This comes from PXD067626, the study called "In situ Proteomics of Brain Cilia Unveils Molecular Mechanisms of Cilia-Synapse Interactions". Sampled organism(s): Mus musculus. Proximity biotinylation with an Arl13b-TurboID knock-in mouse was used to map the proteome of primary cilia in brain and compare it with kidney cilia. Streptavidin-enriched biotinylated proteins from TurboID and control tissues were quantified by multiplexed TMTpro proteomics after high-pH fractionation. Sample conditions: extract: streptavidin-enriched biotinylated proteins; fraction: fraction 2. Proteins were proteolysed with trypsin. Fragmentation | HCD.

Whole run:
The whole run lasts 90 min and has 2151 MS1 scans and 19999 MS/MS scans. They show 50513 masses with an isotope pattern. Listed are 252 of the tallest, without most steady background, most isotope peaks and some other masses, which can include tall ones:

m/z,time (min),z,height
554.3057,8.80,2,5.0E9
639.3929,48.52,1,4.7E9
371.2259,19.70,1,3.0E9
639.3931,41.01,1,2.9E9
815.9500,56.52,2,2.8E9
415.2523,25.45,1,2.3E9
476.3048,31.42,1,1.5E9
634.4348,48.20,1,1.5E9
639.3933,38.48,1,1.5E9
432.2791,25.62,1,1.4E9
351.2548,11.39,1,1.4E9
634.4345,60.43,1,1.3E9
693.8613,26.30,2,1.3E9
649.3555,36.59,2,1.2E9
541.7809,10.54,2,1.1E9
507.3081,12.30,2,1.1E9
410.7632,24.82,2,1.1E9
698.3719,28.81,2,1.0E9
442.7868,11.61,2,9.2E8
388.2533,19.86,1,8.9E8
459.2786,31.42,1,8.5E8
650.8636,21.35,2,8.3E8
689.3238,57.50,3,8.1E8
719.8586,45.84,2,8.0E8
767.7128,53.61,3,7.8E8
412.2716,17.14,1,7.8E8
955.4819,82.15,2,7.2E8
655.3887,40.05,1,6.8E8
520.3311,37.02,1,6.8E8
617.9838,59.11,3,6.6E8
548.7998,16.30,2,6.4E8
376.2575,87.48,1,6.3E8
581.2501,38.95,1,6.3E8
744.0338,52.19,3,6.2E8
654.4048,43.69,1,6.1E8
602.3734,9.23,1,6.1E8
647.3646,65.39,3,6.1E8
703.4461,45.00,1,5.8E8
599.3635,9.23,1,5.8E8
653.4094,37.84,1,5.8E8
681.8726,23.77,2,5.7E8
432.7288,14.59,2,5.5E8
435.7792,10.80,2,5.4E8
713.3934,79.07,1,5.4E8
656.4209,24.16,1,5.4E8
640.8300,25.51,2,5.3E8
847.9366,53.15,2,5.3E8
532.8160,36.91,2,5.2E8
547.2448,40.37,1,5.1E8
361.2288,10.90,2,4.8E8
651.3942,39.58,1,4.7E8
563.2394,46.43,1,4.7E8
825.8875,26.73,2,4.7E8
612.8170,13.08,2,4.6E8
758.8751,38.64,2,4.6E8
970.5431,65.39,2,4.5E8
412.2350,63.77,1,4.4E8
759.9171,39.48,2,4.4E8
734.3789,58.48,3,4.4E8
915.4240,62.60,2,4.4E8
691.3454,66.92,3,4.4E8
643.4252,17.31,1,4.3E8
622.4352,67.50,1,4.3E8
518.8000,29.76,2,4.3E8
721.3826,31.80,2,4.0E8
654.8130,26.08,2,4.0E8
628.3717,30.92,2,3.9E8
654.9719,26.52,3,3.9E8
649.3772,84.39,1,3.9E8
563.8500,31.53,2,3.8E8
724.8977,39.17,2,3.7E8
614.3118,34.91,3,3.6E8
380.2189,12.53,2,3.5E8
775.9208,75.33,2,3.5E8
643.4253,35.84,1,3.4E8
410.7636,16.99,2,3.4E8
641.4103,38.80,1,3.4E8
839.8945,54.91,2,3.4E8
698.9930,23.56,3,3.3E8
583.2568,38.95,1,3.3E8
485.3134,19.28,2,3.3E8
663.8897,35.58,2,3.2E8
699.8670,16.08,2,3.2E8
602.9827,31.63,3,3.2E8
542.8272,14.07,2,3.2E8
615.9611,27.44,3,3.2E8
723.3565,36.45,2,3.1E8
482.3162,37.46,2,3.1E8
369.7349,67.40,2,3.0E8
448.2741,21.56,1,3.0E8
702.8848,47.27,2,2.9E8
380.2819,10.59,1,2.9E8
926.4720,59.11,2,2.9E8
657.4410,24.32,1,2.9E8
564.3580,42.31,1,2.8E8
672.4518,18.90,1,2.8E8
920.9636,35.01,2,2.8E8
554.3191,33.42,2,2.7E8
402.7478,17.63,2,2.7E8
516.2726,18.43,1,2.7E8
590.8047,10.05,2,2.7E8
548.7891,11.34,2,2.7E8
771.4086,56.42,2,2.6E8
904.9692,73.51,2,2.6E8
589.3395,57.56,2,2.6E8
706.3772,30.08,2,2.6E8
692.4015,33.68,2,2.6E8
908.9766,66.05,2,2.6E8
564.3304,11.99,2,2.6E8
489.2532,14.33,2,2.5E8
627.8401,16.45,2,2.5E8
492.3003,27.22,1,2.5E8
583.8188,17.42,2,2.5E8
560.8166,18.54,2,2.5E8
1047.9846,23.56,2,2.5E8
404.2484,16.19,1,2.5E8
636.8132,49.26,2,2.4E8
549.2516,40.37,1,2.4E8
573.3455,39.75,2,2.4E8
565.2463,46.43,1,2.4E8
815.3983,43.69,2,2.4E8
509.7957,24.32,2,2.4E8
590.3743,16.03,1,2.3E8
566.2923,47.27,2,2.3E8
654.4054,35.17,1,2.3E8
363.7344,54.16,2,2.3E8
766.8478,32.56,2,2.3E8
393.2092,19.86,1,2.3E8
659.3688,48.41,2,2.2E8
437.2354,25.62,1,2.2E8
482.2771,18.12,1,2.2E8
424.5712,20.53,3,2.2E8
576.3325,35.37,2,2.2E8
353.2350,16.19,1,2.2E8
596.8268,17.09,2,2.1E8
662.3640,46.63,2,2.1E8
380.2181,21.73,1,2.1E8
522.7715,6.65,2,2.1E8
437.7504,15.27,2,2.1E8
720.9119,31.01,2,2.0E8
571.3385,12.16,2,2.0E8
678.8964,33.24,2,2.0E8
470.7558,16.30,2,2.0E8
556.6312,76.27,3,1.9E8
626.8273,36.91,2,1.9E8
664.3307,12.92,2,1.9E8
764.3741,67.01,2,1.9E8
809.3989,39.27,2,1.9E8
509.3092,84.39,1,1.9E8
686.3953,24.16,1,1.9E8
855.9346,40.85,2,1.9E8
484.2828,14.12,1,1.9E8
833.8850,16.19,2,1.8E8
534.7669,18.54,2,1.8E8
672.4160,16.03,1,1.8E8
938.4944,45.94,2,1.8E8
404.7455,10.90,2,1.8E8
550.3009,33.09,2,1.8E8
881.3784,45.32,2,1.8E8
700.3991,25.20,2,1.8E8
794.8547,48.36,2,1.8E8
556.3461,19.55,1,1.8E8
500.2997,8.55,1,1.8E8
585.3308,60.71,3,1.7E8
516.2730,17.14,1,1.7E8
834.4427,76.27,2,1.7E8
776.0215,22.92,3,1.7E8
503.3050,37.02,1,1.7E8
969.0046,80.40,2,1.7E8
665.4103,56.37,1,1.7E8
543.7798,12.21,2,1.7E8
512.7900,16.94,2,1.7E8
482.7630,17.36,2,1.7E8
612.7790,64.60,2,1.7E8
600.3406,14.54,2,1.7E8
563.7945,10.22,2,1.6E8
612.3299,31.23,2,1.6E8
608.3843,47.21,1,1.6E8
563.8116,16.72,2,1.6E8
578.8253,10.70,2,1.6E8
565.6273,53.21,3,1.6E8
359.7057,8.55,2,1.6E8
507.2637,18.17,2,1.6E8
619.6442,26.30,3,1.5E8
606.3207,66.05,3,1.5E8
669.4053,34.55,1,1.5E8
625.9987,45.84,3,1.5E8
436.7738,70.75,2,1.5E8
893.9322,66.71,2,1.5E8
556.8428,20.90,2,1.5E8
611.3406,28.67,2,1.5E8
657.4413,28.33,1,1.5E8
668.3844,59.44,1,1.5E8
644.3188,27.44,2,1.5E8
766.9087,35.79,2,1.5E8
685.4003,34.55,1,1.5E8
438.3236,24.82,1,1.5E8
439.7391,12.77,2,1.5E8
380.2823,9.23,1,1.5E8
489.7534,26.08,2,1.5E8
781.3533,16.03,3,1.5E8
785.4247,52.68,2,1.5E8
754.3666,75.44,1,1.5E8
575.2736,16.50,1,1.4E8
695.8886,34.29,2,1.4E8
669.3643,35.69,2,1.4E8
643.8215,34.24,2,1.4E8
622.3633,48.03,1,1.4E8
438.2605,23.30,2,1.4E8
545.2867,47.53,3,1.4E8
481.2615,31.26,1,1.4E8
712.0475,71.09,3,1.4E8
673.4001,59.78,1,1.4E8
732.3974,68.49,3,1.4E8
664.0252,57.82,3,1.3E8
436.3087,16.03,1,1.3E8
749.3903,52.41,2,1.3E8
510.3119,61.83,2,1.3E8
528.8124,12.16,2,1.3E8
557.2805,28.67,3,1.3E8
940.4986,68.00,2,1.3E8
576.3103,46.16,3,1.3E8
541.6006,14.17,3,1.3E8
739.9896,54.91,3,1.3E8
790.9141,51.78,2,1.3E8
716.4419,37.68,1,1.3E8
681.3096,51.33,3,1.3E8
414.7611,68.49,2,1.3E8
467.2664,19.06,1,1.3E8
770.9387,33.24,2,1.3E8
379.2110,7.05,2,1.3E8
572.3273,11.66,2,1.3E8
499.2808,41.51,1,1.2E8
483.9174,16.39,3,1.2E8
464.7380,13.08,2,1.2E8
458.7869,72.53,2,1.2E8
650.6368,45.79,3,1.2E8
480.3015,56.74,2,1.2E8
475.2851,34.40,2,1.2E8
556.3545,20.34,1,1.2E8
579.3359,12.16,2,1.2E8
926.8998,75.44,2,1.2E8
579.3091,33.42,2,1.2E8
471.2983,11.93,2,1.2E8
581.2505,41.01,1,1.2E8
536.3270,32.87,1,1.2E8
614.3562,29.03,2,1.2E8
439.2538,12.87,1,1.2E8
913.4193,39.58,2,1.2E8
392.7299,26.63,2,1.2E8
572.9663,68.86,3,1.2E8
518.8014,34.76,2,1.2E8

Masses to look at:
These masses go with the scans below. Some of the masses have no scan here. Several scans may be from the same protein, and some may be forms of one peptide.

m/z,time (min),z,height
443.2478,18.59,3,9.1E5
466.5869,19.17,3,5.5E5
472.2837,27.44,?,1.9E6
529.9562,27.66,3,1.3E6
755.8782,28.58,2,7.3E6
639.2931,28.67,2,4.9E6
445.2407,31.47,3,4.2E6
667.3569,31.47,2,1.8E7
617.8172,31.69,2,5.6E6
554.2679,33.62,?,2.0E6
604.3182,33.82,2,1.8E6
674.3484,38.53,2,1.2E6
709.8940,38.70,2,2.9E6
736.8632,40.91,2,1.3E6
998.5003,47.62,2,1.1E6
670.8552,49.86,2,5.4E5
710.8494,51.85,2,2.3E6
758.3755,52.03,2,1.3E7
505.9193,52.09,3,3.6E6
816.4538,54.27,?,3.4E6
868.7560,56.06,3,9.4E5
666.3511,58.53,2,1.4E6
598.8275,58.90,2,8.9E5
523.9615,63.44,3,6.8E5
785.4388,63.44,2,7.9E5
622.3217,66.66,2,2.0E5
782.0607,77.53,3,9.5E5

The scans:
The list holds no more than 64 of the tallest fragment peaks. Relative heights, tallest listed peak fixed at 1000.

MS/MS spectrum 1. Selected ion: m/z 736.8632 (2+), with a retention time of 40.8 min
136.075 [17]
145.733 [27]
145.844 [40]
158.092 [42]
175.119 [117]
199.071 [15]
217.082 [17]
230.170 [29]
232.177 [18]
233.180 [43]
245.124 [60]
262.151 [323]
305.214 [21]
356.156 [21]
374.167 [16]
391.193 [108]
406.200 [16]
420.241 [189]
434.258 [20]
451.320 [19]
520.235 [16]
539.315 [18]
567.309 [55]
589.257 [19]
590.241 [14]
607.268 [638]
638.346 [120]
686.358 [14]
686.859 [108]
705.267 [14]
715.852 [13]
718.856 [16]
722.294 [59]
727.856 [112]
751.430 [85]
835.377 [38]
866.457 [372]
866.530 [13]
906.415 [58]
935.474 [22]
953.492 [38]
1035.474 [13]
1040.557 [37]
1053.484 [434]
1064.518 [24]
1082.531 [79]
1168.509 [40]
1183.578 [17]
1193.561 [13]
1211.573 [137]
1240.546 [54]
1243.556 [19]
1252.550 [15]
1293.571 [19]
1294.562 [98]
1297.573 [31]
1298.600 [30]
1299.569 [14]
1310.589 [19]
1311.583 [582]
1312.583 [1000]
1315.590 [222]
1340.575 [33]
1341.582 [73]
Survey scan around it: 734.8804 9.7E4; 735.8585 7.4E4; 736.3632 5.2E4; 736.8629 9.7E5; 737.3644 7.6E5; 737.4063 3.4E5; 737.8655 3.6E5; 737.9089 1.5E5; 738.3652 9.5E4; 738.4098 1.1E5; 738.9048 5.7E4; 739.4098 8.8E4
Assignments: 175.119 -> y1 | 262.151 -> y2 | 391.193 -> y3 | 520.235 -> y4 | 607.268 -> y5 | 722.294 -> y6 | 835.377 -> y7 | 906.415 -> y8 | 1053.484 -> y9 | 420.241 -> b1 | 567.309 -> b2 | 638.346 -> b3 | 751.430 -> b4 | 866.457 -> b5 | 953.492 -> b6 | 1082.531 -> b7 | 1211.573 -> b8 | 1298.600 -> b9 | 158.092 -> y1-NH3 | 245.124 -> y2-NH3 | 374.167 -> y3-NH3 | 589.257 -> y5-H2O | 590.241 -> y5-NH3 | 705.267 -> y6-NH3 | 1035.474 -> y9-H2O | 935.474 -> b6-H2O | 1064.518 -> b7-H2O | 1193.561 -> b8-H2O | 539.315 -> a2 | 1183.578 -> a8 | 727.856 -> p-H2O++ | 199.071 -> internal-SE-H2O | 217.082 -> internal-SE | 305.214 -> tag ion
Possible peptides:
1) [TMTpro]-DFALDSEESR [0.99]
Protein: CCR4-NOT transcription complex subunit 1 (Cnot1, Q6ZQ08)

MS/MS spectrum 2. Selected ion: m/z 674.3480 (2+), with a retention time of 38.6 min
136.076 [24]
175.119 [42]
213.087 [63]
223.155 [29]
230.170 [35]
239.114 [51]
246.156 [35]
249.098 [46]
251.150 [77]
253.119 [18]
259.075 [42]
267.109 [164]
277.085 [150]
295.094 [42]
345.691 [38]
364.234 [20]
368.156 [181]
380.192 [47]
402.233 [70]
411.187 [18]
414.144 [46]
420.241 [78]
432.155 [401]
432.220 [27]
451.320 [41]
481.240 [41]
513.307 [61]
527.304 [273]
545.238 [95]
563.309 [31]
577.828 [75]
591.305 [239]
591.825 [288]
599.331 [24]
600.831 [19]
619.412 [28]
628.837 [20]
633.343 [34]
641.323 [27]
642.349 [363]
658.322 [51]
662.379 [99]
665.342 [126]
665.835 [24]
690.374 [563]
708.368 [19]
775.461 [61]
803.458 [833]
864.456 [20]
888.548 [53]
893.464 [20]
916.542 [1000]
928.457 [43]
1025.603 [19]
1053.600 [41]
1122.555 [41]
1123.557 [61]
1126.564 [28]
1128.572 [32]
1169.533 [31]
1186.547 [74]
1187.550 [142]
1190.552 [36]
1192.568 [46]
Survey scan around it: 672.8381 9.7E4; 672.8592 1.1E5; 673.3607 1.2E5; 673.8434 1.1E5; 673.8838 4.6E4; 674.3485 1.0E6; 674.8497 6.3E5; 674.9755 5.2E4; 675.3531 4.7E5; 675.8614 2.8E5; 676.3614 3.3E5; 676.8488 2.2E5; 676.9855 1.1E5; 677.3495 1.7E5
Assignments: 295.094 -> y2 | 432.155 -> y3 | 545.238 -> y4 | 658.322 -> y5 | 928.457 -> y8 | 420.241 -> b1 | 591.305 -> b3 | 690.374 -> b4 | 803.458 -> b5 | 916.542 -> b6 | 1053.600 -> b7 | 527.304 -> b7++ | 591.825 -> b8++ | 277.085 -> y2-H2O | 368.156 -> y3-CH4SO | 414.144 -> y3-H2O | 481.240 -> y4-CH4SO | 864.456 -> y8-CH4SO | 563.309 -> a3 | 662.379 -> a4 | 775.461 -> a5 | 888.548 -> a6 | 1025.603 -> a7 | 642.349 -> p-CH4SO++ | 665.342 -> p-H2O++ | 665.835 -> p-NH3++ | 223.155 -> internal-LH-CO | 239.114 -> internal-HE-CO | 249.098 -> internal-HE-H2O | 251.150 -> internal-LH | 267.109 -> internal-HE | 364.234 -> internal-LLH | 380.192 -> internal-LHE
Possible peptides:
1) [TMTpro]-DGNVLLHEM[Oxidation] [0.99]
Protein: T-complex protein 1 subunit zeta (Cct6a, P80317) (or a close relative)

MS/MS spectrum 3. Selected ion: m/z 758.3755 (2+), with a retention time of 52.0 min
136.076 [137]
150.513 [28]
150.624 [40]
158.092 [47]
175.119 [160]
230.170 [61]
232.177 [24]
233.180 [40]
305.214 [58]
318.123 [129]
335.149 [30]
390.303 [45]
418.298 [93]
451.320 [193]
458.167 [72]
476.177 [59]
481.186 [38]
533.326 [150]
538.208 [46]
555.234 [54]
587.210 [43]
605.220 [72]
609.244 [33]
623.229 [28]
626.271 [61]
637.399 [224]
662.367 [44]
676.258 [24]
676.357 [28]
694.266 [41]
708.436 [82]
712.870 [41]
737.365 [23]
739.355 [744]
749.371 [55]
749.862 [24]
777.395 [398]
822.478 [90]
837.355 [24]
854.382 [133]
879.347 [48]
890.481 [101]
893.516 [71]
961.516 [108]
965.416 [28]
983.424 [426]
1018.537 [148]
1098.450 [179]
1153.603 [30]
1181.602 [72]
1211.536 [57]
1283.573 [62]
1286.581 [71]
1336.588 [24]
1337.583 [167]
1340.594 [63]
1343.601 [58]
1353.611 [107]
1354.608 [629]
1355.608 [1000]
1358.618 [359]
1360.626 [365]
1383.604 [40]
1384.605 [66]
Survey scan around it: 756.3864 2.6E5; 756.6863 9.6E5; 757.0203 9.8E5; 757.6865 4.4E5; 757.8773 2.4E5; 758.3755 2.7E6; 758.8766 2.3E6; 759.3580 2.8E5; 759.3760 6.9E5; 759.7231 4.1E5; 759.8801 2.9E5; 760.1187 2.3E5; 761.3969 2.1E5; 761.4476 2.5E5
Assignments: 175.119 -> y1 | 335.149 -> y2 | 555.234 -> y4 | 626.271 -> y5 | 739.355 -> y6 | 854.382 -> y7 | 983.424 -> y8 | 1098.450 -> y9 | 418.298 -> b1 | 533.326 -> b2 | 662.367 -> b3 | 777.395 -> b4 | 890.481 -> b5 | 961.516 -> b6 | 1018.537 -> b7 | 1181.602 -> b8 | 158.092 -> y1-NH3 | 318.123 -> y2-NH3 | 481.186 -> y3-NH3 | 538.208 -> y4-NH3 | 609.244 -> y5-NH3 | 837.355 -> y7-NH3 | 965.416 -> y8-H2O | 390.303 -> a1 | 1153.603 -> a8 | 749.371 -> p-H2O++ | 749.862 -> p-NH3++ | 136.076 -> imm Y | 305.214 -> tag ion
Possible peptides:
1) [TMTpro]-LDEDLAGYC[Carbamidomethyl]R [0.99]
Protein: 2',3'-cyclic-nucleotide 3'-phosphodiesterase (Cnp, P16330)

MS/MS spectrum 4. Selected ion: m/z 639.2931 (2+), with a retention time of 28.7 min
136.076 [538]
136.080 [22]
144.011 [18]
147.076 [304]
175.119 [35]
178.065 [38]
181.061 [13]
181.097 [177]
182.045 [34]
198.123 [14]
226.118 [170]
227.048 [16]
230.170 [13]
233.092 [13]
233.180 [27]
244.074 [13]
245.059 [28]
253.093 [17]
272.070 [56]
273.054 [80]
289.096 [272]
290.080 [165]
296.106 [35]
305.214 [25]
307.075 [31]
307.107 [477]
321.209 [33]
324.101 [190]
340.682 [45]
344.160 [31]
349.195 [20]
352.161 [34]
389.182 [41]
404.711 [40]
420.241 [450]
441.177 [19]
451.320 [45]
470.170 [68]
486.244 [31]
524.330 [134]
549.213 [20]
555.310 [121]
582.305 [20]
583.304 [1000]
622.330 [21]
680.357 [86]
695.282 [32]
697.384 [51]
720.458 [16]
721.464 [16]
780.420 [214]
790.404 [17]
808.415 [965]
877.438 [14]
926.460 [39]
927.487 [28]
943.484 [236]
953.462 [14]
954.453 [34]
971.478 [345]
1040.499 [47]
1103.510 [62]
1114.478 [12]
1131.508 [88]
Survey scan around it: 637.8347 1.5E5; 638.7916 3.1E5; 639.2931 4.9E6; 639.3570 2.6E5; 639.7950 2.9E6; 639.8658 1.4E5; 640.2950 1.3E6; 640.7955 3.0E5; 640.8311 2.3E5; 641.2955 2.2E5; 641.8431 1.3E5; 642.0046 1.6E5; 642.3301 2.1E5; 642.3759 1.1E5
Assignments: 147.076 -> y1 | 307.107 -> y2 | 470.170 -> y3 | 695.282 -> y5 | 420.241 -> b1 | 583.304 -> b2 | 680.357 -> b3 | 808.415 -> b4 | 971.478 -> b5 | 1131.508 -> b6 | 289.096 -> y2-H2O | 290.080 -> y2-NH3 | 790.404 -> b4-H2O | 953.462 -> b5-H2O | 954.453 -> b5-NH3 | 1114.478 -> b6-NH3 | 555.310 -> a2 | 780.420 -> a4 | 943.484 -> a5 | 1103.510 -> a6 | 198.123 -> internal-PQ-CO | 226.118 -> internal-PQ | 296.106 -> internal-YC[Carbamidomethyl]-CO | 324.101 -> internal-YC[Carbamidomethyl] | 389.182 -> internal-YPQ | 549.213 -> internal-PQYC[Carbamidomethyl] | 136.076 -> imm Y | 305.214 -> tag ion
Possible peptides:
1) [TMTpro]-DYPQYC[Carbamidomethyl]Q [0.99]
Protein: CCR4-NOT transcription complex subunit 1 (Cnot1, Q6ZQ08)

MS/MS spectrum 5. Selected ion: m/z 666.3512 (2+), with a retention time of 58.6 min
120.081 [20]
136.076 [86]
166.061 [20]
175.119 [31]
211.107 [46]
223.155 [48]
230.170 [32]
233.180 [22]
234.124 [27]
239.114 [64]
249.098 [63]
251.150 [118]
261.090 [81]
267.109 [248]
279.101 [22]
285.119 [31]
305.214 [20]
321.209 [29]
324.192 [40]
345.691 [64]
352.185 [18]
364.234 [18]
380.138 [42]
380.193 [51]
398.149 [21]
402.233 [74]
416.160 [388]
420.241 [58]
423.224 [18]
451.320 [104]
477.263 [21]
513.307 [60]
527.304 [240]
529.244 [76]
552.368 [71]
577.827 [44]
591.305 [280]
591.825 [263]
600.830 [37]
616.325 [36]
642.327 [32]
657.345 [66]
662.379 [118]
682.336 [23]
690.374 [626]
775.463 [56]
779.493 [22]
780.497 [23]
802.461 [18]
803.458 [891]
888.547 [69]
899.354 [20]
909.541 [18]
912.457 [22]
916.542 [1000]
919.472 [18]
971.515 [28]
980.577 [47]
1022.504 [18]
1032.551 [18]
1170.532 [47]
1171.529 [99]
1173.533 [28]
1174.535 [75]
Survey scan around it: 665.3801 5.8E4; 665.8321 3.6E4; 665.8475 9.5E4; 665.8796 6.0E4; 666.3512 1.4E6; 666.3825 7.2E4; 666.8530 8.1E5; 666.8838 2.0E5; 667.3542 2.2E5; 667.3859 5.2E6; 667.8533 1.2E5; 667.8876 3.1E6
Compared with scan 2, the neutral mass is about 15.99 Da lighter. The peaks in common include scan 2's b1, b3, b4, b5, b6, b7++ and b8++. Moved by the same mass: scan 2's y2 to 279.101, y3 to 416.160, y4 to 529.244, y5 to 642.327, y8 to 912.457.
Assignments: 279.101 -> y2 | 416.160 -> y3 | 529.244 -> y4 | 642.327 -> y5 | 912.457 -> y8 | 420.241 -> b1 | 477.263 -> b2 | 591.305 -> b3 | 690.374 -> b4 | 803.458 -> b5 | 916.542 -> b6 | 527.304 -> b7++ | 591.825 -> b8++ | 261.090 -> y2-H2O | 398.149 -> y3-H2O | 662.379 -> a4 | 775.463 -> a5 | 888.547 -> a6 | 657.345 -> p-H2O++ | 223.155 -> internal-LH-CO | 239.114 -> internal-HE-CO | 249.098 -> internal-HE-H2O | 251.150 -> internal-LH | 267.109 -> internal-HE | 364.234 -> internal-LLH | 380.193 -> internal-LHE | 305.214 -> tag ion
Possible peptides:
1) [TMTpro]-DGNVLLHEM [0.99]
Protein: T-complex protein 1 subunit zeta (Cct6a, P80317) (or a close relative)

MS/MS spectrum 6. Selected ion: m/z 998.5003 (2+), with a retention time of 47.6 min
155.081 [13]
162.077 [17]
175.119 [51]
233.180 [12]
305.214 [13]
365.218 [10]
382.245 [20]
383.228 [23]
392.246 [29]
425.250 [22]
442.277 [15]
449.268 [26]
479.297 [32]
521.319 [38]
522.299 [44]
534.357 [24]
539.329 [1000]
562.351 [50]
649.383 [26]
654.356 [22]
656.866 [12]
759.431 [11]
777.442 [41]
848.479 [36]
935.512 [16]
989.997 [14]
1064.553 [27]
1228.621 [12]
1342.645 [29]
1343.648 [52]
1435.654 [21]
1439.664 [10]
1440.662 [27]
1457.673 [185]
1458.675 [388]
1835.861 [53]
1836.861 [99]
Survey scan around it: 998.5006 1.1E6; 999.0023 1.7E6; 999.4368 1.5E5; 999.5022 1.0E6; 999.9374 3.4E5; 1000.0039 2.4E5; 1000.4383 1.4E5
Assignments: 175.119 -> y1 | 442.277 -> y4 | 539.329 -> y5 | 654.356 -> y6 | 392.246 -> b1 | 449.268 -> b2 | 562.351 -> b3 | 649.383 -> b4 | 777.442 -> b5 | 848.479 -> b6 | 935.512 -> b7 | 1064.553 -> b8 | 1342.645 -> b10 | 1457.673 -> b11 | 425.250 -> y4-NH3 | 522.299 -> y5-NH3 | 759.431 -> b5-H2O | 1439.664 -> b11-H2O | 534.357 -> a3 | 155.081 -> internal-PG | 365.218 -> internal-PPGL | 305.214 -> tag ion
Possible peptides:
1) [TMTpro]-SGISQASEYDDPPGLR [0.99]
Protein: CCR4-NOT transcription complex subunit 1 (Cnot1, Q6ZQ08)

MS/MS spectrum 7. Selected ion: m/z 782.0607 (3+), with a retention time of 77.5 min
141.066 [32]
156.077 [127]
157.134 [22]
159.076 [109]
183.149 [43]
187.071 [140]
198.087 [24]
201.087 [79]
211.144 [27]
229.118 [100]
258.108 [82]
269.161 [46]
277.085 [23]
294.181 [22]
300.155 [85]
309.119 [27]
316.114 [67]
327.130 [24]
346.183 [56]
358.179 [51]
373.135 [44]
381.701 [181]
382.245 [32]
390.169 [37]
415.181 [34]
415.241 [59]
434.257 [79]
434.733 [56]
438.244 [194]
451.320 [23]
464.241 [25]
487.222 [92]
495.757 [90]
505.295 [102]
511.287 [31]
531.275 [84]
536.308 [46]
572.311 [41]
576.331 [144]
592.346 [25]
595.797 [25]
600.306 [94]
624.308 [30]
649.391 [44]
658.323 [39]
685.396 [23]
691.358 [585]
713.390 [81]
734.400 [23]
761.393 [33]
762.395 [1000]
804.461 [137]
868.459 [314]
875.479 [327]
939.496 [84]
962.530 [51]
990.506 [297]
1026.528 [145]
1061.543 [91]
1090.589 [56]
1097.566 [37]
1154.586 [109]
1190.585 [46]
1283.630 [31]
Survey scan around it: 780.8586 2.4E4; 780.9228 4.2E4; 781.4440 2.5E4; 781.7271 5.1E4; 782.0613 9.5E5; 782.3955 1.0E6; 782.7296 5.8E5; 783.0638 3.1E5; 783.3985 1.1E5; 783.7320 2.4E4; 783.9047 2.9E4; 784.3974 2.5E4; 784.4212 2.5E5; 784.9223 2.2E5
Assignments: 156.077 -> y1 | 269.161 -> y2 | 382.245 -> y3 | 511.287 -> y4 | 658.323 -> y5 | 868.459 -> y7 | 434.733 -> y7++ | 939.496 -> y8 | 1026.528 -> y9 | 1097.566 -> y10 | 1154.586 -> y11 | 1283.630 -> y12 | 434.257 -> b1 | 505.295 -> b2 | 576.331 -> b3 | 691.358 -> b4 | 762.395 -> b5 | 875.479 -> b6 | 990.506 -> b7 | 1061.543 -> b8 | 1190.585 -> b9 | 804.461 -> y7-CH4SO | 962.530 -> y9-CH4SO | 1090.589 -> y11-CH4SO | 734.400 -> a5 | 141.066 -> internal-AS-H2O | 159.076 -> internal-AS | 183.149 -> internal-PL-CO | 187.071 -> internal-AD | 201.087 -> internal-AE | 211.144 -> internal-PL | 229.118 -> internal-ID | 258.108 -> internal-AAD | 277.085 -> internal-M[Oxidation]E | 300.155 -> internal-DAI | 316.114 -> internal-DAE | 358.179 -> internal-PLM[Oxidation] | 373.135 -> internal-DAEG | 390.169 -> internal-LM[Oxidation]E | 415.181 -> internal-DAID | 487.222 -> internal-PLM[Oxidation]E | 600.306 -> internal-PLM[Oxidation]EL | 713.390 -> internal-PLM[Oxidation]ELL
Possible peptides:
1) [TMTpro]-EAADAIDAEGASAPLM[Oxidation]ELLH [0.99]
Protein: Junction plakoglobin (Jup, Q02257)

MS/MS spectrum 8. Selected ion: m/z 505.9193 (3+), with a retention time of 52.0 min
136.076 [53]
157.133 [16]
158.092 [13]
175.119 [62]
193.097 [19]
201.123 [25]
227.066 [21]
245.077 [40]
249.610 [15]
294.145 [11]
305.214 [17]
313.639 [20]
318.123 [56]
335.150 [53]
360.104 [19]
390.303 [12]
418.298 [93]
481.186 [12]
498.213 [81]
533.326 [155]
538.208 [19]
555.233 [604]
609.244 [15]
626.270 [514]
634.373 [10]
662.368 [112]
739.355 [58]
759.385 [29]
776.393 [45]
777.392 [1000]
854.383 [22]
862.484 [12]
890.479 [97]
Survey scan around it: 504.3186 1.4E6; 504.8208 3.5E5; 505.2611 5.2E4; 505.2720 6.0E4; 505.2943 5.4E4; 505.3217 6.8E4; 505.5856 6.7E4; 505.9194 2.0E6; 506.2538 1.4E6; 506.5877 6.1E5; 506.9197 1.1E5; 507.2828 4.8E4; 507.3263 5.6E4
The same neutral mass as scan 3, in a different charge state and at about the same time. Shared peaks include that scan's b4, b5, y1, y2, y4, y5, y6 and y7.
Assignments: 175.119 -> y1 | 335.150 -> y2 | 498.213 -> y3 | 249.610 -> y3++ | 555.233 -> y4 | 626.270 -> y5 | 313.639 -> y5++ | 739.355 -> y6 | 854.383 -> y7 | 418.298 -> b1 | 533.326 -> b2 | 662.368 -> b3 | 777.392 -> b4 | 890.479 -> b5 | 158.092 -> y1-NH3 | 318.123 -> y2-NH3 | 481.186 -> y3-NH3 | 538.208 -> y4-NH3 | 609.244 -> y5-NH3 | 759.385 -> b4-H2O | 390.303 -> a1 | 634.373 -> a3 | 862.484 -> a5 | 227.066 -> internal-DE-H2O | 245.077 -> internal-DE | 360.104 -> internal-DED | 136.076 -> imm Y | 305.214 -> tag ion
Possible peptides:
1) [TMTpro]-LDEDLAGYC[Carbamidomethyl]R [0.99]
Protein: 2',3'-cyclic-nucleotide 3'-phosphodiesterase (Cnp, P16330)

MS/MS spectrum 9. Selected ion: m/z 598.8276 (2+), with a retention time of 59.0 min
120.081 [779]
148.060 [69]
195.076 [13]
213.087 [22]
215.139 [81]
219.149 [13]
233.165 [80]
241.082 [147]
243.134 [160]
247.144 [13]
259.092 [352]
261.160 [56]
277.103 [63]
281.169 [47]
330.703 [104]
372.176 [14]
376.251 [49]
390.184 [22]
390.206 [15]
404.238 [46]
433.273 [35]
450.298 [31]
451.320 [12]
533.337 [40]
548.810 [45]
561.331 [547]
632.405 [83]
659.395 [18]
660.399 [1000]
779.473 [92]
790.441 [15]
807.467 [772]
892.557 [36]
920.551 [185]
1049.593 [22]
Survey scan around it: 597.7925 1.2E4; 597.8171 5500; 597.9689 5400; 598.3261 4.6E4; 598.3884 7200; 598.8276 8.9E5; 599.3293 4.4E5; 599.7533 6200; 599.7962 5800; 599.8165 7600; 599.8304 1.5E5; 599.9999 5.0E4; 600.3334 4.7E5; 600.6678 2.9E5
Assignments: 148.060 -> y1 | 277.103 -> y2 | 390.184 -> y3 | 376.251 -> b1 | 433.273 -> b2 | 561.331 -> b3 | 660.399 -> b4 | 807.467 -> b5 | 920.551 -> b6 | 1049.593 -> b7 | 259.092 -> y2-H2O | 372.176 -> y3-H2O | 790.441 -> b5-NH3 | 533.337 -> a3 | 632.405 -> a4 | 779.473 -> a5 | 892.557 -> a6 | 215.139 -> internal-LE-CO | 219.149 -> internal-VF-CO | 233.165 -> internal-FL-CO | 243.134 -> internal-LE | 247.144 -> internal-VF | 261.160 -> internal-FL | 120.081 -> imm F
Possible peptides:
1) [TMTpro]-AGQVFLEE [0.99]
Protein: 2',3'-cyclic-nucleotide 3'-phosphodiesterase (Cnp, P16330)

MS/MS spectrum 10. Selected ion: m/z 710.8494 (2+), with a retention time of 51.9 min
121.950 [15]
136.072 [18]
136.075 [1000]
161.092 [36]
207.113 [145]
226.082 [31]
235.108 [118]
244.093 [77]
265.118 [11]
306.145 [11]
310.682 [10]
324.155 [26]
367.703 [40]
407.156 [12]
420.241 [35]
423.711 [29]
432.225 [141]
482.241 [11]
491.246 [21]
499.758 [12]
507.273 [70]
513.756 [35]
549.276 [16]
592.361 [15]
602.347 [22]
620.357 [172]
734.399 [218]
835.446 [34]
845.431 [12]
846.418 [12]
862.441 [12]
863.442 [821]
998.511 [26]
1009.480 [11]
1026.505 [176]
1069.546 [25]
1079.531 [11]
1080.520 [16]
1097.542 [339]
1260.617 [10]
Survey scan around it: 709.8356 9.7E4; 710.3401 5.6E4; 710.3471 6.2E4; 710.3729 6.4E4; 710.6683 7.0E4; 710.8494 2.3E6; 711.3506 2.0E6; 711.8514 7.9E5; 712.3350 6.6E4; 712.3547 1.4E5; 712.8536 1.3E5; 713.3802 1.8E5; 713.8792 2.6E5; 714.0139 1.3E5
Assignments: 161.092 -> y2 | 324.155 -> y3 | 420.241 -> b1 | 507.273 -> b2 | 620.357 -> b3 | 734.399 -> b4 | 863.442 -> b5 | 1026.505 -> b6 | 1097.542 -> b7 | 306.145 -> y3-H2O | 602.347 -> b3-H2O | 845.431 -> b5-H2O | 846.418 -> b5-NH3 | 1009.480 -> b6-NH3 | 1079.531 -> b7-H2O | 1080.520 -> b7-NH3 | 592.361 -> a3 | 835.446 -> a5 | 998.511 -> a6 | 1069.546 -> a7 | 207.113 -> internal-YA-CO | 226.082 -> internal-NE-H2O | 235.108 -> internal-YA | 244.093 -> internal-NE | 407.156 -> internal-NEY | 136.075 -> imm Y
Possible peptides:
1) [TMTpro]-DSLNEYAYAA [0.99]
Protein: Insulin-degrading enzyme (Ide, Q9JHR7)

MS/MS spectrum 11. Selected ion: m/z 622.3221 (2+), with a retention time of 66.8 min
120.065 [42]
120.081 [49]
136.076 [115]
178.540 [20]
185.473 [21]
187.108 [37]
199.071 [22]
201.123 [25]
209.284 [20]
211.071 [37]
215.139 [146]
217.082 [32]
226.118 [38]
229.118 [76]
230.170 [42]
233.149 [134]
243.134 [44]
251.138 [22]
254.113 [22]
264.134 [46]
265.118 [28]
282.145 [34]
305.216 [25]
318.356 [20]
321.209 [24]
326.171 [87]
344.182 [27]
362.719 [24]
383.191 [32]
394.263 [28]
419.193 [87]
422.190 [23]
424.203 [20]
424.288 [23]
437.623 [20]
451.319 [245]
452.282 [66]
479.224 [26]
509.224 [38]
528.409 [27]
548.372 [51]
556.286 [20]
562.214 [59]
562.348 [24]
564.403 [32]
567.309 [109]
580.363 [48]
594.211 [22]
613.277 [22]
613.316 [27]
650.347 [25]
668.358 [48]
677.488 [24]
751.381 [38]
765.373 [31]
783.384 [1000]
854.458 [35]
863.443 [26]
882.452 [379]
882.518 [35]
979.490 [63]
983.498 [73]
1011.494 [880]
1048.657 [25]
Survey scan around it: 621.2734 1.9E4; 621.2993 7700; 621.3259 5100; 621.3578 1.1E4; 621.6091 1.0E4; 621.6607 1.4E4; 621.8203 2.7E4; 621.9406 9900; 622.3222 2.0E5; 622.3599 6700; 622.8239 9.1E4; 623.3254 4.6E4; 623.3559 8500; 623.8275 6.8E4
Assignments: 120.065 -> y1 | 233.149 -> y2 | 452.282 -> b1 | 567.309 -> b2 | 668.358 -> b3 | 783.384 -> b4 | 882.452 -> b5 | 1011.494 -> b6 | 215.139 -> y2-H2O | 344.182 -> y3-H2O | 650.347 -> b3-H2O | 765.373 -> b4-H2O | 424.288 -> a1 | 854.458 -> a5 | 983.498 -> a6 | 613.316 -> p-H2O++ | 199.071 -> internal-DT-H2O | 201.123 -> internal-VE-CO | 217.082 -> internal-DT | 229.118 -> internal-VE | 243.134 -> internal-EL | 120.081 -> imm F | 305.216 -> tag ion
Possible peptides:
1) [TMTpro]-FDTDVELT [0.99]
Protein: Cytoplasmic aconitate hydratase (Aco1, P28271)

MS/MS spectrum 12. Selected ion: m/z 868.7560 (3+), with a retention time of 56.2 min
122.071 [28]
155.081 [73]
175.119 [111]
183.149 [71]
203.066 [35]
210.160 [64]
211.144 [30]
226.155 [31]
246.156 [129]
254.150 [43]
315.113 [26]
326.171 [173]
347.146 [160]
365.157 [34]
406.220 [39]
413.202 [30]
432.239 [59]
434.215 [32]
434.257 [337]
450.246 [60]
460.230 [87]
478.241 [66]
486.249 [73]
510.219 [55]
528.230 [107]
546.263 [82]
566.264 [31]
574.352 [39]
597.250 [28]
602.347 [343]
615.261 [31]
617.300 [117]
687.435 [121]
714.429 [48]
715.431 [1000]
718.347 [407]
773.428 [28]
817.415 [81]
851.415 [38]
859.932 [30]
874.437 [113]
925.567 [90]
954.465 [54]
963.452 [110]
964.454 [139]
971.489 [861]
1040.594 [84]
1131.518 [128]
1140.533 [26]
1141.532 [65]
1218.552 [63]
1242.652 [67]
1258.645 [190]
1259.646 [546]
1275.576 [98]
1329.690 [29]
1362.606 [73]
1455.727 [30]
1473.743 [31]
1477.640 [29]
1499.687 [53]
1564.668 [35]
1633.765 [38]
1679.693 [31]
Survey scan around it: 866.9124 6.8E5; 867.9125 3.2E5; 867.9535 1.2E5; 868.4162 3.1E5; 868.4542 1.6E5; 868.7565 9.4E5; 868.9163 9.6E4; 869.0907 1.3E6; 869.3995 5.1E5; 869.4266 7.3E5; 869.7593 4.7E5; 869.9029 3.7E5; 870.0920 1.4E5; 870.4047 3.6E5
Assignments: 175.119 -> y1 | 246.156 -> y2 | 546.263 -> y5 | 617.300 -> y6 | 718.347 -> y7 | 817.415 -> y8 | 874.437 -> y9 | 971.489 -> y10 | 486.249 -> y10++ | 1131.518 -> y11 | 566.264 -> y11++ | 1218.552 -> y12 | 1275.576 -> y13 | 1362.606 -> y14 | 1477.640 -> y15 | 1564.668 -> y16 | 1679.693 -> y17 | 434.257 -> b1 | 602.347 -> b3 | 715.431 -> b4 | 925.567 -> b6 | 1040.594 -> b7 | 1242.652 -> b9 | 1329.690 -> b10 | 1473.743 -> b12 | 1633.765 -> b13 | 954.465 -> y10-NH3 | 1455.727 -> b12-H2O | 574.352 -> a3 | 687.435 -> a4 | 155.081 -> internal-PG | 183.149 -> internal-LP-CO | 203.066 -> internal-DS | 211.144 -> internal-LP | 254.150 -> internal-PGV | 315.113 -> internal-C[Carbamidomethyl]PG | 326.171 -> internal-PLD | 413.202 -> internal-PLDS | 528.230 -> internal-PLDSD | 615.261 -> internal-PLDSDS
Possible peptides:
1) [TMTpro]-EPALPLDSDSGSC[Carbamidomethyl]PGVTANGEAR [0.99]
Protein: Rho guanine nucleotide exchange factor 2 (Arhgef2, Q60875)

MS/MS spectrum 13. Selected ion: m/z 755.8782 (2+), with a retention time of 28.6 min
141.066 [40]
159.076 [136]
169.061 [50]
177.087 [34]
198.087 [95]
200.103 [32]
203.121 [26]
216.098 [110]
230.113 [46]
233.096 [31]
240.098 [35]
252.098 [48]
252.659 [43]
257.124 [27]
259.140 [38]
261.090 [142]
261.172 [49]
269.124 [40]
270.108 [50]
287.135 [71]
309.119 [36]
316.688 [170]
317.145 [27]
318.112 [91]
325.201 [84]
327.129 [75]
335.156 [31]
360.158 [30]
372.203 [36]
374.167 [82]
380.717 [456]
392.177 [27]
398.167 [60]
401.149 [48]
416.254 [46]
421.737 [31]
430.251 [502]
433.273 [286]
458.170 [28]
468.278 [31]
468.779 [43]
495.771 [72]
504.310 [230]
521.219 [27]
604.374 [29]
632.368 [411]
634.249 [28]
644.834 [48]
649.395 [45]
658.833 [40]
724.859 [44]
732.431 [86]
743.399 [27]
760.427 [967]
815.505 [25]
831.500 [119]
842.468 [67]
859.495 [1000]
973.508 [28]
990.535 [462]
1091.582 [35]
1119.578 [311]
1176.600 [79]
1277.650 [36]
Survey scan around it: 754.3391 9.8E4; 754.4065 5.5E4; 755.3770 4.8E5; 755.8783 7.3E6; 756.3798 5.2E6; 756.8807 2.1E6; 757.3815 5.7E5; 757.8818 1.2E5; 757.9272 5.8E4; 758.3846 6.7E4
Assignments: 177.087 -> y2 | 335.156 -> y4 | 392.177 -> y5 | 521.219 -> y6 | 433.273 -> b1 | 504.310 -> b2 | 632.368 -> b3 | 760.427 -> b4 | 859.495 -> b5 | 990.535 -> b6 | 1119.578 -> b7 | 1176.600 -> b8 | 1277.650 -> b9 | 159.076 -> y2-H2O | 216.098 -> y3-H2O | 317.145 -> y4-H2O | 374.167 -> y5-H2O | 634.249 -> y7-H2O | 743.399 -> b4-NH3 | 842.468 -> b5-NH3 | 973.508 -> b6-NH3 | 604.374 -> a3 | 732.431 -> a4 | 831.500 -> a5 | 1091.582 -> a7 | 200.103 -> internal-AQ | 230.113 -> internal-TGA | 233.096 -> internal-ME-CO | 257.124 -> internal-QQ | 261.090 -> internal-ME | 287.135 -> internal-GTGA | 318.112 -> internal-MEG | 360.158 -> internal-VME
Possible peptides:
1) [TMTpro]-QAQQVMEGTGAS [0.99]
Protein: CCR4-NOT transcription complex subunit 1 (Cnot1, Q6ZQ08)

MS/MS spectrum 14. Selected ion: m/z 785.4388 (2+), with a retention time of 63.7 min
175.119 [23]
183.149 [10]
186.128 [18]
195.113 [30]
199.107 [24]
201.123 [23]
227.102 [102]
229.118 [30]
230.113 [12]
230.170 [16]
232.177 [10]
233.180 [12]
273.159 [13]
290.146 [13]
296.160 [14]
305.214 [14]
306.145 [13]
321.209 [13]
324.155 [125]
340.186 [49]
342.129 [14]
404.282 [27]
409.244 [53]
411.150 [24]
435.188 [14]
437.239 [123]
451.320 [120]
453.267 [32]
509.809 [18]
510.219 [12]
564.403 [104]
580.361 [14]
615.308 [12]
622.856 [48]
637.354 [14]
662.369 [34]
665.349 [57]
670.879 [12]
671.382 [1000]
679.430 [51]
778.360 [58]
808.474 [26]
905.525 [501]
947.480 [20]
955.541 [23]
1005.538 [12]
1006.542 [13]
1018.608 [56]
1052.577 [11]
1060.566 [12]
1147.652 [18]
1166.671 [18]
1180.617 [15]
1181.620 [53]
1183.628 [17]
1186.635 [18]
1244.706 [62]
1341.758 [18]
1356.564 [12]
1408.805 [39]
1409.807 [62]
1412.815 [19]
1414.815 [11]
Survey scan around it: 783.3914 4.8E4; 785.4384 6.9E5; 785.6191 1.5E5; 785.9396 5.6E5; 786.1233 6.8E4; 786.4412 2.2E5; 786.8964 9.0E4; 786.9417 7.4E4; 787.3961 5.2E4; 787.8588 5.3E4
Assignments: 451.320 -> y1 | 564.403 -> y2 | 679.430 -> y3 | 808.474 -> y4 | 905.525 -> y5 | 453.267 -> y5++ | 1018.608 -> y6 | 509.809 -> y6++ | 1147.652 -> y7 | 1244.706 -> y8 | 622.856 -> y8++ | 1341.758 -> y9 | 671.382 -> y9++ | 229.118 -> b2 | 665.349 -> b6 | 201.123 -> a2 | 637.354 -> a6 | 195.113 -> internal-PP | 199.107 -> internal-EP-CO | 227.102 -> internal-EP | 306.145 -> internal-EPP-H2O | 324.155 -> internal-EPP | 340.186 -> internal-PEL | 342.129 -> internal-PED | 437.239 -> internal-PPEL | 305.214 -> tag ion
Possible peptides:
1) VEPPELPEDLK[TMTpro] [0.99]
Protein: Protein THEM6 (Them6, Q80ZW2)

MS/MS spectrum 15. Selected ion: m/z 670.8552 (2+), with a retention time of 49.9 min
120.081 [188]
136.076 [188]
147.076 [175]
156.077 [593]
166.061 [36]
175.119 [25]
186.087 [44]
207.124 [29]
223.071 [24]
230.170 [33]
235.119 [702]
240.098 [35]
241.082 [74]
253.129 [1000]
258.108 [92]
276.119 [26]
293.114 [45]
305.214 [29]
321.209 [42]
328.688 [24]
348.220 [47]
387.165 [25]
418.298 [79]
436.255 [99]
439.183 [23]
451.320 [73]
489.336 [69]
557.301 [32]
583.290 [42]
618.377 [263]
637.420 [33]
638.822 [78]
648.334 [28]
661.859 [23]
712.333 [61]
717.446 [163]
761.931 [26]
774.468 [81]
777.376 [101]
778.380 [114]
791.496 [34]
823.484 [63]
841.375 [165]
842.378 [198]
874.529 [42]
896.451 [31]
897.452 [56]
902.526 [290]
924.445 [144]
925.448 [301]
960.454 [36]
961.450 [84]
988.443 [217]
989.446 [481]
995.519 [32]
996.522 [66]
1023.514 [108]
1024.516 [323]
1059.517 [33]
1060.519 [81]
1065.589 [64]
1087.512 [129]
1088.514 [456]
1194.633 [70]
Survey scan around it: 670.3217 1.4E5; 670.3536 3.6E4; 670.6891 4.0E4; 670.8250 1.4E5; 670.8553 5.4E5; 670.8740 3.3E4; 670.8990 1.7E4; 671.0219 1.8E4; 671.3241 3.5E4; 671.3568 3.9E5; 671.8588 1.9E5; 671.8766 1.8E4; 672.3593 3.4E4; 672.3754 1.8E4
Assignments: 147.076 -> y1 | 276.119 -> y2 | 439.183 -> y3 | 418.298 -> b1 | 489.336 -> b2 | 618.377 -> b3 | 717.446 -> b4 | 774.468 -> b5 | 902.526 -> b6 | 1065.589 -> b7 | 1194.633 -> b8 | 258.108 -> y2-H2O | 874.529 -> a6 | 136.076 -> imm Y | 305.214 -> tag ion
Possible peptides:
1) [TMTpro]-LAEVGQYEQ [0.99]
Protein: CCR4-NOT transcription complex subunit 1 (Cnot1, Q6ZQ08)

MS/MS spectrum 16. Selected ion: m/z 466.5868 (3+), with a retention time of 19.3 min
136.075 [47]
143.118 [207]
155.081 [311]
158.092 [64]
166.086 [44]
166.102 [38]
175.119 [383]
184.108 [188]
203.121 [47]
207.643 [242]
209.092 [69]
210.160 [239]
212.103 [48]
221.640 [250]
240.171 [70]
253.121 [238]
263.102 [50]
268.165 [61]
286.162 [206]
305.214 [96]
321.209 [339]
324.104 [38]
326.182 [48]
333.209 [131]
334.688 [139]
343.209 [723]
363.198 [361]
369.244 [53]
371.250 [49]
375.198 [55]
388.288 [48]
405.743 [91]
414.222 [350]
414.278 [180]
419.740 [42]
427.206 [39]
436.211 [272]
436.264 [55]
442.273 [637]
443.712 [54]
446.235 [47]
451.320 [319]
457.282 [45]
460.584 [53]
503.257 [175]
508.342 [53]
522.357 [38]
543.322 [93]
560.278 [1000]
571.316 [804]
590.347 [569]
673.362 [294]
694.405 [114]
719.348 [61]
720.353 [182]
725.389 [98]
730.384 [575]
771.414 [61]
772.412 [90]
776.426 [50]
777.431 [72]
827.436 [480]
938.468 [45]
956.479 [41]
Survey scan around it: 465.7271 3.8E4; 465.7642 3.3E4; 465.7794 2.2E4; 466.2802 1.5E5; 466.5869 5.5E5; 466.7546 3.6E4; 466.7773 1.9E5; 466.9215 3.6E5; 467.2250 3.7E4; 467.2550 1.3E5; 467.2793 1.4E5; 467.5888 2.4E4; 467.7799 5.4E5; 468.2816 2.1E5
Assignments: 175.119 -> y1 | 375.198 -> y3 | 446.235 -> y4 | 503.257 -> y5 | 560.278 -> y6 | 673.362 -> y7 | 730.384 -> y8 | 827.436 -> y9 | 414.222 -> y9++ | 956.479 -> y10 | 442.273 -> b1 | 221.640 -> b1++ | 571.316 -> b2 | 286.162 -> b2++ | 334.688 -> b3++ | 725.389 -> b4 | 363.198 -> b4++ | 419.740 -> b5++ | 158.092 -> y1-NH3 | 938.468 -> y10-H2O | 414.278 -> a1 | 543.322 -> a2 | 460.584 -> p-H2O+++ | 155.081 -> internal-PG | 268.165 -> internal-PGL | 305.214 -> tag ion
Possible peptides:
1) [TMTpro]-HEPGLGGAAER [0.99]
Protein: Telomeric repeat-binding factor 2 (Terf2, O35144)

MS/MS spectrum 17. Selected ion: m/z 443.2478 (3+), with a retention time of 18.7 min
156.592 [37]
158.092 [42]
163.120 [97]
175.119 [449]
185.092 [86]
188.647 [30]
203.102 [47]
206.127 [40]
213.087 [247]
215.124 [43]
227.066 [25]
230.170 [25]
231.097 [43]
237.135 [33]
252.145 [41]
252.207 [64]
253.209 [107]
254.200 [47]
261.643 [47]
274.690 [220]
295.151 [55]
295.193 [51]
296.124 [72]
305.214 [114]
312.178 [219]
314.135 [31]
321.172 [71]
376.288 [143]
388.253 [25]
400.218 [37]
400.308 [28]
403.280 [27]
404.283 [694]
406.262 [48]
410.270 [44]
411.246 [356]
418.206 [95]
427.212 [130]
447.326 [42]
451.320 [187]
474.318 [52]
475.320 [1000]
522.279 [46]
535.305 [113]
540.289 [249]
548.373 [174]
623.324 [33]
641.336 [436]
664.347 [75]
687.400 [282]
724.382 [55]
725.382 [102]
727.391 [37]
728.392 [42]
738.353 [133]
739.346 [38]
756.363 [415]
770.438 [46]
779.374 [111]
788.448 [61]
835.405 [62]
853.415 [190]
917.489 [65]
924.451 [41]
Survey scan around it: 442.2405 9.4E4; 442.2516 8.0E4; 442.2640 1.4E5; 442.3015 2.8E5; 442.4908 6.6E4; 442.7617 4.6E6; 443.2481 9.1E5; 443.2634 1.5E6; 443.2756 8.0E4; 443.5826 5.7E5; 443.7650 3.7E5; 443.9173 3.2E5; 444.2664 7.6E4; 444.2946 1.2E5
Assignments: 175.119 -> y1 | 312.178 -> y2 | 156.592 -> y2++ | 411.246 -> y3 | 206.127 -> y3++ | 540.289 -> y4 | 641.336 -> y5 | 321.172 -> y5++ | 756.363 -> y6 | 853.415 -> y7 | 427.212 -> y7++ | 924.451 -> y8 | 404.283 -> b1 | 475.320 -> b2 | 687.400 -> b4 | 788.448 -> b5 | 917.489 -> b6 | 158.092 -> y1-NH3 | 295.151 -> y2-NH3 | 522.279 -> y4-H2O | 261.643 -> y4-H2O++ | 623.324 -> y5-H2O | 738.353 -> y6-H2O | 835.405 -> y7-H2O | 418.206 -> y7-H2O++ | 770.438 -> b5-H2O | 376.288 -> a1 | 447.326 -> a2 | 185.092 -> internal-PD-CO | 203.102 -> internal-TE-CO | 213.087 -> internal-PD | 231.097 -> internal-TE | 237.135 -> internal-VH | 296.124 -> internal-PDT-H2O | 314.135 -> internal-PDT | 305.214 -> tag ion
Possible peptides:
1) [TMTpro]-VAPDTEVHR [0.99]
Protein: Chondroitin sulfate proteoglycan 4 (Cspg4, Q8VHY0)

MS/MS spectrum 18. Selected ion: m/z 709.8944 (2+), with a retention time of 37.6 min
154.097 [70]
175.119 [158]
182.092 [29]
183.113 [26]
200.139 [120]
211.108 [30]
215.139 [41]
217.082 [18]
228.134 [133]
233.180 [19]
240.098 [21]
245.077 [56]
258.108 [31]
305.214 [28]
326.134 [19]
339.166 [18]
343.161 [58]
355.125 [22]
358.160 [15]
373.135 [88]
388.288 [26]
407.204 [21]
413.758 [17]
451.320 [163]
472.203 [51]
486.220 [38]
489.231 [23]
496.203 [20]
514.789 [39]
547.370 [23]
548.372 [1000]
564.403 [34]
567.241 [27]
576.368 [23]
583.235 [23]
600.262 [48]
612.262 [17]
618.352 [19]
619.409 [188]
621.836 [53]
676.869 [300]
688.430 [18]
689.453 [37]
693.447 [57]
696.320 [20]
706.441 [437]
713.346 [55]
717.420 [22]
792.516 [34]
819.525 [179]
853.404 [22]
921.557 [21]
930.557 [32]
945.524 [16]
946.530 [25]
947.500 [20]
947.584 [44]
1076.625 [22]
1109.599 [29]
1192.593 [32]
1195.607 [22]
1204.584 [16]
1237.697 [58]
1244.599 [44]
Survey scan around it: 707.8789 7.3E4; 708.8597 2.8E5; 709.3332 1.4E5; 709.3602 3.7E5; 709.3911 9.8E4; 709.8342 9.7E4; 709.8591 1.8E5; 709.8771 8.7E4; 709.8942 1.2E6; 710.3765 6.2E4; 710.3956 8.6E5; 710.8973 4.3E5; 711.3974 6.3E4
Assignments: 451.320 -> y1 | 548.372 -> y2 | 619.409 -> y3 | 706.441 -> y4 | 819.525 -> y5 | 947.584 -> y6 | 1076.625 -> y7 | 228.134 -> b2 | 343.161 -> b3 | 472.203 -> b4 | 600.262 -> b5 | 713.346 -> b6 | 688.430 -> y4-H2O | 930.557 -> y6-NH3 | 211.108 -> b2-NH3 | 326.134 -> b3-NH3 | 583.235 -> b5-NH3 | 696.320 -> b6-NH3 | 853.404 -> b8-H2O | 200.139 -> a2 | 217.082 -> internal-DE-CO | 240.098 -> internal-EQ-H2O | 245.077 -> internal-DE | 258.108 -> internal-EQ | 355.125 -> internal-DEQ-H2O | 358.160 -> internal-LDE | 373.135 -> internal-DEQ | 486.220 -> internal-LDEQ | 305.214 -> tag ion
Possible peptides:
1) NLDEQLSAPK[TMTpro] [0.99]
Protein: CCR4-NOT transcription complex subunit 1 (Cnot1, Q6ZQ08)

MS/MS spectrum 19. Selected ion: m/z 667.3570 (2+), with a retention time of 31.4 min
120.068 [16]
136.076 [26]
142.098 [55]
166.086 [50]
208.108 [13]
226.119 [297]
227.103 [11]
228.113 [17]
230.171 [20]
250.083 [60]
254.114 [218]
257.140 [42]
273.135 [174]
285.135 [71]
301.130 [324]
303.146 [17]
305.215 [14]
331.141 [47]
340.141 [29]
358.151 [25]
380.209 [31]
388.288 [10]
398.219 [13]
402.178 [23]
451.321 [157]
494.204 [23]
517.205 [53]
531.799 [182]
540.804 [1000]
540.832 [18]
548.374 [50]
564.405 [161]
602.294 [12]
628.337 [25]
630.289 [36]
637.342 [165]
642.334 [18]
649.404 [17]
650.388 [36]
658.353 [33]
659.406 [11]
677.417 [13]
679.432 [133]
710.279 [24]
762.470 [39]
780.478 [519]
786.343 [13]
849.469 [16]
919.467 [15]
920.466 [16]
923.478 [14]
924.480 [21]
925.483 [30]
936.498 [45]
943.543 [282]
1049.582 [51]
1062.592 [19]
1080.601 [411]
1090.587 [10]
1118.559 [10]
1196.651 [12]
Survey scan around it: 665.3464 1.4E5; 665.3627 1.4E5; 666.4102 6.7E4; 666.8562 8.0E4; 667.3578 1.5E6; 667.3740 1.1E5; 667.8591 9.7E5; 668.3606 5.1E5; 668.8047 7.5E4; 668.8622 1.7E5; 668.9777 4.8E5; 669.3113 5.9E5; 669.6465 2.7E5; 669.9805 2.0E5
Assignments: 451.321 -> y1 | 548.374 -> y2 | 677.417 -> y3 | 849.469 -> y5 | 936.498 -> y6 | 1049.582 -> y7 | 1196.651 -> y8 | 285.135 -> b2 | 398.219 -> b3 | 786.343 -> b7 | 659.406 -> y3-H2O | 919.467 -> y6-NH3 | 380.209 -> b3-H2O | 257.140 -> a2 | 658.353 -> p-H2O++ | 305.215 -> tag ion | 920.466 -> y6-NH3 M+1
Possible peptides:
1) HFISGDEPK[TMTpro] [0.90]
Protein: 2',3'-cyclic-nucleotide 3'-phosphodiesterase (Cnp, P16330)

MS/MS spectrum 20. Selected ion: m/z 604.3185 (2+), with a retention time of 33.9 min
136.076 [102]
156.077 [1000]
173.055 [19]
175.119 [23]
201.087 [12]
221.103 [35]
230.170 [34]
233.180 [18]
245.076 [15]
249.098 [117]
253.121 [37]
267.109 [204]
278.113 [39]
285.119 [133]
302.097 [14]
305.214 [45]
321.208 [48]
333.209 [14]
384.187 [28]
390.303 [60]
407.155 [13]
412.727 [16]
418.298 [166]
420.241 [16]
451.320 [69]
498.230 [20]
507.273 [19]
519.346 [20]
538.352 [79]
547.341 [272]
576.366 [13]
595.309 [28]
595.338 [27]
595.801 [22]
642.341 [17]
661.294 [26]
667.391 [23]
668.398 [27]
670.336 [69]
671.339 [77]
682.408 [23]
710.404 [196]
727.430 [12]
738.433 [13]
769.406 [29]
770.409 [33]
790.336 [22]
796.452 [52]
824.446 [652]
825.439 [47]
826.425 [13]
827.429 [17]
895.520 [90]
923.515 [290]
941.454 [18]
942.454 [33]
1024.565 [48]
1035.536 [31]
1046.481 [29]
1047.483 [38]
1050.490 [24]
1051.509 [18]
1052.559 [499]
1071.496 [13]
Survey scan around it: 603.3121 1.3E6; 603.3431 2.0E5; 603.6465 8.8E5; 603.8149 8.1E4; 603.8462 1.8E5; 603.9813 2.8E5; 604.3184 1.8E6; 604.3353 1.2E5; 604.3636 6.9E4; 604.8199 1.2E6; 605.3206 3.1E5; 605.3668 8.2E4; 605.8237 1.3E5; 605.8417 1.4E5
Assignments: 156.077 -> y1 | 285.119 -> y2 | 384.187 -> y3 | 498.230 -> y4 | 661.294 -> y5 | 790.336 -> y6 | 418.298 -> b1 | 547.341 -> b2 | 710.404 -> b3 | 824.446 -> b4 | 923.515 -> b5 | 1052.559 -> b6 | 267.109 -> y2-H2O | 1035.536 -> b6-NH3 | 390.303 -> a1 | 519.346 -> a2 | 682.408 -> a3 | 796.452 -> a4 | 895.520 -> a5 | 1024.565 -> a6 | 595.309 -> p-H2O++ | 595.801 -> p-NH3++ | 278.113 -> internal-YN | 407.155 -> internal-EYN | 136.076 -> imm Y | 305.214 -> tag ion
Possible peptides:
1) [TMTpro]-IEYNVEH [0.99]
Protein: Syntaxin-1B (Stx1b, P61264) (or a close relative)

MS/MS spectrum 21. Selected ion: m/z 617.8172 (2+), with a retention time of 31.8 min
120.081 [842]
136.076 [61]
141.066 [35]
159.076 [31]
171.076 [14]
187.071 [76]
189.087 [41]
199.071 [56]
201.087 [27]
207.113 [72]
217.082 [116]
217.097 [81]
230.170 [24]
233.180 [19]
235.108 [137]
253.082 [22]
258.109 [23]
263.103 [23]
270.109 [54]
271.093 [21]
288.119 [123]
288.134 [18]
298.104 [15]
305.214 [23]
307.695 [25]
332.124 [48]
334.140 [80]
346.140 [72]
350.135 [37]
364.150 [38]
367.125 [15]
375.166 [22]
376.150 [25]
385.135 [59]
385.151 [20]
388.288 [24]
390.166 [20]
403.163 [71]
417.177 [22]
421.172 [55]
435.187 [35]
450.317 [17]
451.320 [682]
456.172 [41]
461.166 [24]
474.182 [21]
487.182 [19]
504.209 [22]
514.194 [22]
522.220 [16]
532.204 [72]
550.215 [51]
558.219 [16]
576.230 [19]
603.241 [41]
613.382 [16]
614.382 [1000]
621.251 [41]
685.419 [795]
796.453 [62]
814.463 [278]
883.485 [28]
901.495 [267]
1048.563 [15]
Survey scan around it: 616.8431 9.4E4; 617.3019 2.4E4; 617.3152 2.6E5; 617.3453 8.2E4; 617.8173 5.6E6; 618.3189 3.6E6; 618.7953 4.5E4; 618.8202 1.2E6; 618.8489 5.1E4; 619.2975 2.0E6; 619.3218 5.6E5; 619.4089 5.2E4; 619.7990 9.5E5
Assignments: 451.320 -> y1 | 614.382 -> y2 | 685.419 -> y3 | 814.463 -> y4 | 901.495 -> y5 | 1048.563 -> y6 | 187.071 -> b2 | 334.140 -> b3 | 421.172 -> b4 | 550.215 -> b5 | 621.251 -> b6 | 796.453 -> y4-H2O | 883.485 -> y5-H2O | 403.163 -> b4-H2O | 532.204 -> b5-H2O | 603.241 -> b6-H2O | 159.076 -> a2 | 522.220 -> a5 | 189.087 -> internal-SE-CO | 199.071 -> internal-SE-H2O | 201.087 -> internal-EA | 207.113 -> internal-FS-CO | 217.082 -> internal-SE | 217.097 -> internal-FS-H2O | 235.108 -> internal-FS | 263.103 -> internal-DF | 270.109 -> internal-SEA-H2O | 288.119 -> internal-SEA | 332.124 -> internal-DFS-H2O | 346.140 -> internal-FSE-H2O | 350.135 -> internal-DFS | 364.150 -> internal-FSE | 435.187 -> internal-FSEA | 120.081 -> imm F | 136.076 -> imm Y | 305.214 -> tag ion
Possible peptides:
1) ADFSEAYK[TMTpro] [0.99]
Protein: 2',3'-cyclic-nucleotide 3'-phosphodiesterase (Cnp, P16330)

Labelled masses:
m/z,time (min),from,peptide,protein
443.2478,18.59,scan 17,[TMTpro]-VAPDTEVHR,Cspg4
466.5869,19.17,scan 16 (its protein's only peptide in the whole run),[TMTpro]-HEPGLGGAAER,Terf2 (rests on one peptide)
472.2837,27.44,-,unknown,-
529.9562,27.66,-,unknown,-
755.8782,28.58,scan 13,[TMTpro]-QAQQVMEGTGAS,Cnot1
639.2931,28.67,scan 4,[TMTpro]-DYPQYC[Carbamidomethyl]Q,Cnot1
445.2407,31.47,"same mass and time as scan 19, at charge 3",HFISGDEPK[TMTpro],Cnp
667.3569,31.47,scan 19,HFISGDEPK[TMTpro],Cnp
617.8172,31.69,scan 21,ADFSEAYK[TMTpro],Cnp
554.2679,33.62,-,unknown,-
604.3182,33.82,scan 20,[TMTpro]-IEYNVEH,Stx1b (or a close relative)
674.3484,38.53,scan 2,[TMTpro]-DGNVLLHEM[Oxidation],Cct6a (or a close relative)
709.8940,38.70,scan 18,NLDEQLSAPK[TMTpro],Cnot1
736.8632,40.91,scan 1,[TMTpro]-DFALDSEESR,Cnot1
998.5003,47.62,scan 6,[TMTpro]-SGISQASEYDDPPGLR,Cnot1
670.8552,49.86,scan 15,[TMTpro]-LAEVGQYEQ,Cnot1
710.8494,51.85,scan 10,[TMTpro]-DSLNEYAYAA,Ide
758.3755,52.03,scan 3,[TMTpro]-LDEDLAGYC[Carbamidomethyl]R,Cnp
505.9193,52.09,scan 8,[TMTpro]-LDEDLAGYC[Carbamidomethyl]R,Cnp
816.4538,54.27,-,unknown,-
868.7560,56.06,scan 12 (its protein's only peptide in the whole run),[TMTpro]-EPALPLDSDSGSC[Carbamidomethyl]PGVTANGEAR,Arhgef2 (rests on one peptide)
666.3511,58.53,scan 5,[TMTpro]-DGNVLLHEM,Cct6a (or a close relative)
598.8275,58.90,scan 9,[TMTpro]-AGQVFLEE,Cnp
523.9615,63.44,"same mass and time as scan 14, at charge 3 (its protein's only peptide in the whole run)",VEPPELPEDLK[TMTpro],Them6 (rests on one peptide)
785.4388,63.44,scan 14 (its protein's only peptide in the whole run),VEPPELPEDLK[TMTpro],Them6 (rests on one peptide)
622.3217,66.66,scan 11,[TMTpro]-FDTDVELT,Aco1
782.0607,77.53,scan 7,[TMTpro]-EAADAIDAEGASAPLM[Oxidation]ELLH,Jup

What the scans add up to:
- Scans 1, 4, 6, 13, 15 and 18: 6 peptides of CCR4-NOT transcription complex subunit 1 (Cnot1, Q6ZQ08). These scans cover residues 460-468, 966-972, 1310-1319, 1426-1435, 1833-1848 and 2364-2375 of its 2375 residues.
- Scans 3, 8, 9, 19 and 21: 4 peptides of 2',3'-cyclic-nucleotide 3'-phosphodiesterase (Cnp, P16330). These scans cover residues 94-101, 103-112, 204-211 and 224-232 of its 420 residues.